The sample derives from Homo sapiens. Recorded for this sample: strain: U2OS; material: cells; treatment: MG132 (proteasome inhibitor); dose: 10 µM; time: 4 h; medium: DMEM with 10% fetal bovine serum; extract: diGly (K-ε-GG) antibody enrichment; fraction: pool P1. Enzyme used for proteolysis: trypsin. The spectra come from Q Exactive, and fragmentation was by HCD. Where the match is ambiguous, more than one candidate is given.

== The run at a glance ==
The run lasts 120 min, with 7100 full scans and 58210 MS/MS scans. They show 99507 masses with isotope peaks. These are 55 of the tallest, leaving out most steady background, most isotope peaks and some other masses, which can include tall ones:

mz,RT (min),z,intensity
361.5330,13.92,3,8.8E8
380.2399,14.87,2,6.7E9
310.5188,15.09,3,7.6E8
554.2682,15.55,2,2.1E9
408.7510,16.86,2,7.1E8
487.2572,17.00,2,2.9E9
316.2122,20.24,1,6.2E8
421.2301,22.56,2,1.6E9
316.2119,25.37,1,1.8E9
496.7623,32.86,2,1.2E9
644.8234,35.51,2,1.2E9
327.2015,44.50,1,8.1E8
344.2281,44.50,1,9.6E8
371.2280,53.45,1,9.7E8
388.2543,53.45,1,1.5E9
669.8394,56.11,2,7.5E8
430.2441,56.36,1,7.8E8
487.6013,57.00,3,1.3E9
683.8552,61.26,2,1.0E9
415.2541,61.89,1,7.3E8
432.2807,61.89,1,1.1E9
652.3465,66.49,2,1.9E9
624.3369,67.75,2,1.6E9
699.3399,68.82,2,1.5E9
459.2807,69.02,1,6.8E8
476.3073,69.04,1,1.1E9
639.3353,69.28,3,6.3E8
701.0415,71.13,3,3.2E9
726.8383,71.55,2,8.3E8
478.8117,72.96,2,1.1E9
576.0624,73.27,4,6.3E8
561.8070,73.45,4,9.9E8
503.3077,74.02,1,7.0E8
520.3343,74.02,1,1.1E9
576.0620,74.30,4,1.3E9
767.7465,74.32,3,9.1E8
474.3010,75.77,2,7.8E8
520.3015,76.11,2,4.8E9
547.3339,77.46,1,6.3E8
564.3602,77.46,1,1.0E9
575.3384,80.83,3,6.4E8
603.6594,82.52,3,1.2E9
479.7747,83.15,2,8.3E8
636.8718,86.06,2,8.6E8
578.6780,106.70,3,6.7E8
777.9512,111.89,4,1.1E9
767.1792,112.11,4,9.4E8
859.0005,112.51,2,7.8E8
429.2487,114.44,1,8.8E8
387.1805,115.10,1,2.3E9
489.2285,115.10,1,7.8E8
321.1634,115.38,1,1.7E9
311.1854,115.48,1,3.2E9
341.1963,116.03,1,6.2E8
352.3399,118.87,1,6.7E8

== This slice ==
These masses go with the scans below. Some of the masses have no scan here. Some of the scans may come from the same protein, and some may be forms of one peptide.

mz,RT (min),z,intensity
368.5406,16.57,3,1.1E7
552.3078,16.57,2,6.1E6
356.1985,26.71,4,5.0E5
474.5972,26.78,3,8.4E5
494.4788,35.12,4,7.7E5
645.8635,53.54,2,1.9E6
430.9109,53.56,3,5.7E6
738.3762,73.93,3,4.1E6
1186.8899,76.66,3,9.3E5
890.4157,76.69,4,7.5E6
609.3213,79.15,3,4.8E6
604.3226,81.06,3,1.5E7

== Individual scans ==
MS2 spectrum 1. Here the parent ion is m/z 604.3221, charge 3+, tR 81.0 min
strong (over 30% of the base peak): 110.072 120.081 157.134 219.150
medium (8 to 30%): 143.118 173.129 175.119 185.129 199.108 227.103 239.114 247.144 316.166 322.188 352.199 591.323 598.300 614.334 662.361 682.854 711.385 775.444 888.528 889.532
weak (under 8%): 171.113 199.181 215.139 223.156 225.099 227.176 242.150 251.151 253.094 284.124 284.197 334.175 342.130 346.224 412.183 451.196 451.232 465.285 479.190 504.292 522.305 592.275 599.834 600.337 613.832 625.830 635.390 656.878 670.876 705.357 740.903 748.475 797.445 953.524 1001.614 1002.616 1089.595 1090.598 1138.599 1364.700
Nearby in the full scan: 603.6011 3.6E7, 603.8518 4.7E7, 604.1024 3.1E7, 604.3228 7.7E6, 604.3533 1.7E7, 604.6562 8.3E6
Peptide candidates:
1. VFSIPEGQK(+114.04)LFEFR (almost certain)
Source protein: WD repeat domain phosphoinositide-interacting protein 2 (WIPI2, Q9Y4P8)
Peak labels: 120.081: imm. F; 175.119: y1; 219.150: a2; 247.144: b2; 284.124: PEG internal; 316.166: b3-H2O; 322.188: y2; 334.175: b3; 412.183: PEGQ internal; 451.232: y3; 598.300: y4; 682.854: y10++; 711.385: y5; 953.524: y6; 1138.599: y8; 1364.700: y10

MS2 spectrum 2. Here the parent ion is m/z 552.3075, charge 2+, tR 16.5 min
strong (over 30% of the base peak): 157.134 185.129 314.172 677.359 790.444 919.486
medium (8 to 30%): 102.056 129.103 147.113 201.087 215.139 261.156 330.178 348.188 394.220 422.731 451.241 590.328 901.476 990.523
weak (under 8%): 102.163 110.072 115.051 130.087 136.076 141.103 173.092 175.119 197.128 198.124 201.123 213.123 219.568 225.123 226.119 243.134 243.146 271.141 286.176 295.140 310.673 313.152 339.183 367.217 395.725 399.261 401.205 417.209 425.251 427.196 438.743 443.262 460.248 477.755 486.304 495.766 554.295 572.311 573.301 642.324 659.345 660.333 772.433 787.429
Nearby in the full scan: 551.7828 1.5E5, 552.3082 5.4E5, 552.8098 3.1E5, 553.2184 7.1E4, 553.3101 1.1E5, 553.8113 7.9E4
Peptide candidates:
1. LAELSK(+114.04)SNK (almost certain)
Source protein: Mitochondrial import inner membrane translocase subunit TIM50 (TIMM50, Q3ZCQ8)
Peak labels: 102.056: imm. E; 129.103: y1-H2O; 130.087: y1-NH3; 147.113: y1; 157.134: a2; 173.092: AE-CO internal; 185.129: b2; 201.087: AE internal; 201.123: LS internal; 215.139: EL-CO internal; 225.123: EL-H2O internal; 243.134: EL internal; 243.146: y2-H2O; 261.156: y2; 286.176: a3; 314.172: b3; 330.178: y3-H2O; 339.183: y5++; 348.188: y3; 395.725: y6++; 401.205: AELS internal; 417.209: SK(+114.04)S internal; 425.251: LSK(+114.04)-H2O internal; 443.262: LSK(+114.04) internal; 451.241: y7-H2O++; 460.248: y7++; 495.766: y8++; 572.311: y4-H2O; 573.301: y4-NH3; 590.328: y4; 659.345: y5-H2O; 660.333: y5-NH3; 677.359: y5; 772.433: y6-H2O; 790.444: y6; 901.476: y7-H2O; 919.486: y7; 990.523: y8

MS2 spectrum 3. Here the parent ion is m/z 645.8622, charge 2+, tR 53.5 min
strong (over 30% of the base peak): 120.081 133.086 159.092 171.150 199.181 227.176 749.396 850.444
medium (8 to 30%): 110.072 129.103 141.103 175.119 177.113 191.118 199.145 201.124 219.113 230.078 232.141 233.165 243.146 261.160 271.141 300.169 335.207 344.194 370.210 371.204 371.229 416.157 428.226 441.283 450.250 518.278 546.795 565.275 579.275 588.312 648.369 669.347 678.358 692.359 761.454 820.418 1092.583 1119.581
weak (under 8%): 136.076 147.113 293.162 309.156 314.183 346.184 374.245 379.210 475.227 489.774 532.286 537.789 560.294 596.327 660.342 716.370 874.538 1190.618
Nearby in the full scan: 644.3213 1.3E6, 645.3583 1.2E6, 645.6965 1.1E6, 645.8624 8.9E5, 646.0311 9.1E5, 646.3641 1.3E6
Peptide candidates:
1. VVK(+114.04)TALDAFGR (almost certain)
Source protein: Peroxisomal multifunctional enzyme type 2 (HSD17B4, P51659)
Peak labels: 120.081: imm. F; 171.150: a2; 175.119: y1; 199.145: b2; 232.141: y2; 379.210: y3; 441.283: b3; 450.250: y4; 537.789: y9-H2O++; 546.795: y9++; 565.275: y5; 596.327: y10++; 660.342: y6-H2O; 678.358: y6; 749.396: y7; 850.444: y8; 1092.583: y9

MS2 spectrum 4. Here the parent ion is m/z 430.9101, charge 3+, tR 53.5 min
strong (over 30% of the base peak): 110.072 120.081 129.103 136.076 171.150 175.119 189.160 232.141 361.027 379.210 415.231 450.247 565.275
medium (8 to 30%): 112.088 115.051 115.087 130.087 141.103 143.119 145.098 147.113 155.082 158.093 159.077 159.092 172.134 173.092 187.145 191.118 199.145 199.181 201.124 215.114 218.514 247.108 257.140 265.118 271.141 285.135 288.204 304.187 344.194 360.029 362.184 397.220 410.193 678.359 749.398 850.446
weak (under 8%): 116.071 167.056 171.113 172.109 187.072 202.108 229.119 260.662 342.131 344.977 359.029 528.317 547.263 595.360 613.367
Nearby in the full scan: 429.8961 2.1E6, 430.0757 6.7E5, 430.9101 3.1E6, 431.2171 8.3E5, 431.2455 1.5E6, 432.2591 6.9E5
The same neutral mass as scan 3, in a different charge state and at about the same time. Recurring here: scan 3's y1, y2, y3, y4, y5, y6, y7 and y8.
Peptide candidates:
1. VVK(+114.04)TALDAFGR (almost certain)
Source protein: Peroxisomal multifunctional enzyme type 2 (HSD17B4, P51659)
Peak labels: 112.088: imm. R-NH3; 120.081: imm. F; 145.098: TA-CO internal; 155.082: TA-H2O internal; 158.093: y1-NH3; 159.077: DA-CO internal; 171.150: a2; 173.092: TA internal; 175.119: y1; 187.072: DA internal; 199.145: b2; 201.124: LD-CO internal; 215.114: y2-NH3; 229.119: LD internal; 232.141: y2; 344.194: K(+114.04)T internal; 362.184: y3-NH3; 379.210: y3; 397.220: K(+114.04)TA-H2O internal; 415.231: K(+114.04)TA internal; 450.247: y4; 528.317: K(+114.04)TAL internal; 547.263: y5-H2O; 565.275: y5; 595.360: b5-H2O; 613.367: b5; 678.359: y6; 749.398: y7; 850.446: y8

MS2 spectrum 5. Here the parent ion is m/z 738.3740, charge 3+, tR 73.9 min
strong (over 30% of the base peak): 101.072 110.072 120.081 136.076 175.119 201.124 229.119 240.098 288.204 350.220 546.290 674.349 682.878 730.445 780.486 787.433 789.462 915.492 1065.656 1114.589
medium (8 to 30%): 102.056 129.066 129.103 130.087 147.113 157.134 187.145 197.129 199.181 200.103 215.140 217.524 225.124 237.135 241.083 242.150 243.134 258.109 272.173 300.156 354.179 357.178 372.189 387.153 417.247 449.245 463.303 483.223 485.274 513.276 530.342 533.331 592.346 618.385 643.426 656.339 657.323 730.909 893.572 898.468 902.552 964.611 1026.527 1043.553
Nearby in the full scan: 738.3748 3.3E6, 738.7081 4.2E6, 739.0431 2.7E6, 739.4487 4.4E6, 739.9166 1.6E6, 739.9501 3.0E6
Peptide candidates:
1. VEQEEK(+114.04)EIAQQLQEELR (almost certain)
Source protein: Butyrophilin subfamily 2 member A2 (BTN2A2, Q8WVV5)
Peak labels: 101.072: imm. Q; 102.056: imm. E; 175.119: y1; 200.103: AQ internal; 201.124: a2; 215.140: EI-CO internal; 225.124: EI-H2O internal; 229.119: b2; 240.098: EQ-H2O internal; 242.150: QL internal; 243.134: EI internal; 258.109: EQ internal; 288.204: y2; 354.179: EK(+114.04)-H2O internal; 357.178: b3; 372.189: EK(+114.04) internal; 387.153: EQE internal; 417.247: y3; 449.245: y7-H2O++; 485.274: K(+114.04)EI internal; 513.276: y8-H2O++; 546.290: y4; 656.339: y5-H2O; 657.323: y5-NH3; 674.349: y5; 787.433: y6; 898.468: y7-NH3; 915.492: y7; 1026.527: y8-NH3; 1043.553: y8; 1114.589: y9

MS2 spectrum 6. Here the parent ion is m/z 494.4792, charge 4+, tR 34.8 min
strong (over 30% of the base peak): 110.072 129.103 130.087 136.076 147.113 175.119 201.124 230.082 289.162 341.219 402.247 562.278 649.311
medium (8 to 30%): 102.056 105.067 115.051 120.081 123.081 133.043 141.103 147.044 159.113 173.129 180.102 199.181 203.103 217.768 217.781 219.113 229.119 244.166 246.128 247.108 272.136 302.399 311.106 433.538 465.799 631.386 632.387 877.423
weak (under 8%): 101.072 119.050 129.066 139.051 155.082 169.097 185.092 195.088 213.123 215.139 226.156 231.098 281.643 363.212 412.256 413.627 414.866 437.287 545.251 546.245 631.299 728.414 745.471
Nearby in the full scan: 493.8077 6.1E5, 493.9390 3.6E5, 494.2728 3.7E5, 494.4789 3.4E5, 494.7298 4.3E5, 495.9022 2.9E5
Peptide candidates:
1. YM(+15.99)DGHHVK(+114.04)DISC(+57.02)LNR (almost certain)
Source protein: Mitochondrial import inner membrane translocase subunit TIM50 (TIMM50, Q3ZCQ8)
Peak labels: 110.072: imm. H; 133.043: imm. C(cam); 136.076: imm. Y; 175.119: y1; 247.108: b2-CH4SO; 272.136: y2-NH3; 281.643: y4++; 289.162: y2; 311.106: b2; 402.247: y3; 545.251: y4-NH3; 562.278: y4; 631.299: y5-H2O; 649.311: y5; 877.423: y7

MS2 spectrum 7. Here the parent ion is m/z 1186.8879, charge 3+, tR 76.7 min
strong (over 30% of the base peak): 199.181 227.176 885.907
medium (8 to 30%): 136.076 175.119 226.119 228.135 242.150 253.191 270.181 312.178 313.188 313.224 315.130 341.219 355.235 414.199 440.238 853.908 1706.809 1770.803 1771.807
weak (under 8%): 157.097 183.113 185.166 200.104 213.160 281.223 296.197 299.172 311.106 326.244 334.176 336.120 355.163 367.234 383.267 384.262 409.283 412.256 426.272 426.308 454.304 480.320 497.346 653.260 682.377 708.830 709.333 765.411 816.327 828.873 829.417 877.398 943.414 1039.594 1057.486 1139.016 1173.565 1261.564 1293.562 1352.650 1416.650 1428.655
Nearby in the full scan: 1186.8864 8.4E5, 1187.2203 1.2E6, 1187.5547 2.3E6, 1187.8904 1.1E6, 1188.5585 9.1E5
Peptide candidates:
1. LLVGAADGYLYM(+15.99)YNLDPQEGGEC(+57.02)ALM(+15.99)K(+114.04)QHR (highly likely)
Source protein: WD repeat domain phosphoinositide-interacting protein 2 (WIPI2, Q9Y4P8)
Peak labels: 136.076: imm. Y; 157.097: VG internal; 175.119: y1; 185.166: LV-CO internal; 199.181: a2; 200.104: GAA internal; 213.160: LV internal; 226.119: PQ internal; 227.176: b2; 228.135: NL internal; 270.181: LVG internal; 299.172: VGAA internal; 311.106: YM(+15.99) internal; 312.178: y2; 315.130: QEG internal; 326.244: b3; 334.176: GYL internal; 336.120: DGY internal; 341.219: LVGA internal; 355.163: PQE internal; 383.267: b4; 426.308: a5; 440.238: y3; 454.304: b5; 682.377: y4; 708.830: y11++; 709.333: y11++ isotope; 765.411: y5-CH4SO; 828.873: y13-NH3++; 829.417: y5; 853.908: y14-CH4SO++; 877.398: y14-NH3++; 885.907: y14++; 943.414: y15++; 1173.565: y8; 1261.564: y20-CH4SO++; 1293.562: y20++; 1352.650: y11-CH4SO; 1416.650: y11; 1706.809: y14-CH4SO; 1770.803: y14; 1771.807: y14 isotope

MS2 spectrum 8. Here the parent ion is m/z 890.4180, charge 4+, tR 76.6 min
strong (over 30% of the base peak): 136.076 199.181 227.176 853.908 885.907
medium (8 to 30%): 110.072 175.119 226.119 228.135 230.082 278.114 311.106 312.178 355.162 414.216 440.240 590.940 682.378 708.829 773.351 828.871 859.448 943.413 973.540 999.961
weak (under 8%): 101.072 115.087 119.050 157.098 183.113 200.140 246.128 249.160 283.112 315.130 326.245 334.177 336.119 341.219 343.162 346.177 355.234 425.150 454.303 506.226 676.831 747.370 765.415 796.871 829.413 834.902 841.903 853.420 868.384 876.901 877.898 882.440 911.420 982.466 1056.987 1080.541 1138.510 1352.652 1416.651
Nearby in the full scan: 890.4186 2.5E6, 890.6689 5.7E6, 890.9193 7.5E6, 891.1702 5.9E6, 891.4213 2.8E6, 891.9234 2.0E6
Same neutral mass as scan 7, in a different charge state and at about the same time. Recurring here: scan 7's y2, y3, y4, y5, y11, y11++, y14++ and y15++.
Peptide candidates:
1. LLVGAADGYLYM(+15.99)YNLDPQEGGEC(+57.02)ALM(+15.99)K(+114.04)QHR (almost certain)
Source protein: WD repeat domain phosphoinositide-interacting protein 2 (WIPI2, Q9Y4P8)
Peak labels: 101.072: imm. Q; 110.072: imm. H; 136.076: imm. Y; 157.098: VG internal; 175.119: y1; 199.181: a2; 200.140: NL-CO internal; 226.119: PQ internal; 227.176: b2; 228.135: NL internal; 278.114: YN internal; 283.112: YM(+15.99)-CO internal; 311.106: YM(+15.99) internal; 312.178: y2; 315.130: QEG internal; 326.245: b3; 334.177: GYL internal; 336.119: DGY internal; 341.219: LVGA internal; 343.162: NLD internal; 355.162: PQE internal; 425.150: M(+15.99)YN internal; 440.240: y3; 454.303: b5; 506.226: YNLD internal; 590.940: y14+++; 676.831: y11-CH4SO++; 682.378: y4; 708.829: y11++; 765.415: y5-CH4SO; 773.351: y12++; 828.871: y13-NH3++; 829.413: y5; 853.908: y14-CH4SO++; 876.901: y14-H2O++; 885.907: y14++; 911.420: y15-CH4SO++; 943.413: y15++; 973.540: b10; 999.961: y16++; 1056.987: y17++; 1138.510: y18++; 1352.652: y11-CH4SO; 1416.651: y11

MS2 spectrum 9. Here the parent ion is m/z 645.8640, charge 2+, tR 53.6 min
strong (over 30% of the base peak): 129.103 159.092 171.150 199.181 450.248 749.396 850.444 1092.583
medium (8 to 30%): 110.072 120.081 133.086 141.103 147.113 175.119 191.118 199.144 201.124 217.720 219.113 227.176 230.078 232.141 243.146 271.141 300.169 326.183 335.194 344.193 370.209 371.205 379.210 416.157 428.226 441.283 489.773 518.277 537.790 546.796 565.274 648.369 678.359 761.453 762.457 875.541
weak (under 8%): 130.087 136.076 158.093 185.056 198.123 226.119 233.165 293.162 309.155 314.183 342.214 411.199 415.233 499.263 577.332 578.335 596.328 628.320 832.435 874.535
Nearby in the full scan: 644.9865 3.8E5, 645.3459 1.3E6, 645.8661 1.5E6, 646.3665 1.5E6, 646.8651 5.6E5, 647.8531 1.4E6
Same precursor as scan 3 and at about the same time. Recurring here: that scan's y4, y5, y6, y7, y8, y9, y9++ and y10++.
Peptide candidates:
1. VVK(+114.04)TALDAFGR (almost certain)
Source protein: Peroxisomal multifunctional enzyme type 2 (HSD17B4, P51659)
Peak labels: 120.081: imm. F; 158.093: y1-NH3; 171.150: a2; 175.119: y1; 191.118: AF-CO internal; 199.144: b2; 219.113: AF internal; 232.141: y2; 326.183: K(+114.04)T-H2O internal; 342.214: VK(+114.04) internal; 344.193: K(+114.04)T internal; 379.210: y3; 415.233: K(+114.04)TA internal; 441.283: b3; 450.248: y4; 537.790: y9-H2O++; 546.796: y9++; 565.274: y5; 596.328: y10++; 678.359: y6; 749.396: y7; 832.435: y8-H2O; 850.444: y8; 1092.583: y9

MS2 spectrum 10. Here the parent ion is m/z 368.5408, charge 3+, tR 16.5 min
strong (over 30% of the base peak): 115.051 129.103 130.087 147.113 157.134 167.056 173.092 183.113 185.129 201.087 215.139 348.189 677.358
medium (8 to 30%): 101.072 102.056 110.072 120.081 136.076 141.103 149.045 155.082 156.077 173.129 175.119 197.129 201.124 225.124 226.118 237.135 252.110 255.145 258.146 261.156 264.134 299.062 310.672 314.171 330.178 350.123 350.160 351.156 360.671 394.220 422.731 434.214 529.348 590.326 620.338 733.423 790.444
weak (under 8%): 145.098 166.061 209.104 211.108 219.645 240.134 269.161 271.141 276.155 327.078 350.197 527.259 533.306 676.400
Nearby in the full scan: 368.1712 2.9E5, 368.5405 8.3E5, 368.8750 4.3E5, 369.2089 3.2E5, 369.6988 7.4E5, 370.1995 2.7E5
The same neutral mass as scan 2, in a different charge state and at about the same time. Shared peaks include scan 2's b2, b3, y1, y2, y3, y4, y5 and y6.
Peptide candidates:
1. LAELSK(+114.04)SNK (almost certain)
Source protein: Mitochondrial import inner membrane translocase subunit TIM50 (TIMM50, Q3ZCQ8)
Peak labels: 102.056: imm. E; 129.103: y1-H2O; 130.087: y1-NH3; 147.113: y1; 157.134: a2; 185.129: b2; 261.156: y2; 314.171: b3; 330.178: y3-H2O; 348.189: y3; 590.326: y4; 677.358: y5; 790.444: y6

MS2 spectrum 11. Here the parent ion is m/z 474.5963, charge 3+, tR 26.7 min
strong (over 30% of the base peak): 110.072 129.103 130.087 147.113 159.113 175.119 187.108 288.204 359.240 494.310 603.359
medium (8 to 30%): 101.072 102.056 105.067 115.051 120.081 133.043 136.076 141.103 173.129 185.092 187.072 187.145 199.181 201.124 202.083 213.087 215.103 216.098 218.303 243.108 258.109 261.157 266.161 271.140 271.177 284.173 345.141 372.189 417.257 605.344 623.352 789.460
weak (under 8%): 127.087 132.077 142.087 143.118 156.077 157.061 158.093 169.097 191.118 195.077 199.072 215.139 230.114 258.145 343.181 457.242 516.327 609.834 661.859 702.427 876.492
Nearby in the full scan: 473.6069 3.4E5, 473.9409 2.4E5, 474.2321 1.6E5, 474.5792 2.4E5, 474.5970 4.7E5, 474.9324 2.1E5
Peptide candidates:
1. VSQELK(+114.04)EPLHK (almost certain)
Source protein: Bcl-2-like protein 13 (BCL2L13, Q9BXK5)
Peak labels: 101.072: imm. Q; 102.056: imm. E; 110.072: imm. H; 129.103: y1-H2O; 130.087: y1-NH3; 147.113: y1; 159.113: a2; 169.097: b2-H2O; 187.108: b2; 266.161: y2-H2O; 284.173: y2; 345.141: SQE internal; 494.310: y4; 605.344: y5-H2O; 609.834: y9-NH3++; 623.352: y5; 661.859: y10++

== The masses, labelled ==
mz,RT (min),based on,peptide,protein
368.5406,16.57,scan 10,LAELSK(+114.04)SNK,TIMM50
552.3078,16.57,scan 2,LAELSK(+114.04)SNK,TIMM50
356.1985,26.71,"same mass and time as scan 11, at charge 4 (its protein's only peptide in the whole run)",VSQELK(+114.04)EPLHK,BCL2L13 (rests on one peptide)
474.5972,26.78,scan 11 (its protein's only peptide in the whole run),VSQELK(+114.04)EPLHK,BCL2L13 (rests on one peptide)
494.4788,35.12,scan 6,YM(+15.99)DGHHVK(+114.04)DISC(+57.02)LNR,TIMM50
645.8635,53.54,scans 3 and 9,VVK(+114.04)TALDAFGR,HSD17B4
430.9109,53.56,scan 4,VVK(+114.04)TALDAFGR,HSD17B4
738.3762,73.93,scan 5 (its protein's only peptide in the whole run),VEQEEK(+114.04)EIAQQLQEELR,BTN2A2 (rests on one peptide)
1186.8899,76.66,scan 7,LLVGAADGYLYM(+15.99)YNLDPQEGGEC(+57.02)ALM(+15.99)K(+114.04)QHR,WIPI2
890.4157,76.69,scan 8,LLVGAADGYLYM(+15.99)YNLDPQEGGEC(+57.02)ALM(+15.99)K(+114.04)QHR,WIPI2
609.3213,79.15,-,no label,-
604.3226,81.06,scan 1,VFSIPEGQK(+114.04)LFEFR,WIPI2

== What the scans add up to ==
- Scans 1, 7 and 8: 2 peptides of WD repeat domain phosphoinositide-interacting protein 2 (WIPI2, Q9Y4P8). These scans cover residues 229-242 and 345-374 of its 454 residues.
- Scans 2, 6 and 10: 2 peptides of Mitochondrial import inner membrane translocase subunit TIM50 (TIMM50, Q3ZCQ8). These scans cover residues 225-239 and 326-334 of its 353 residues.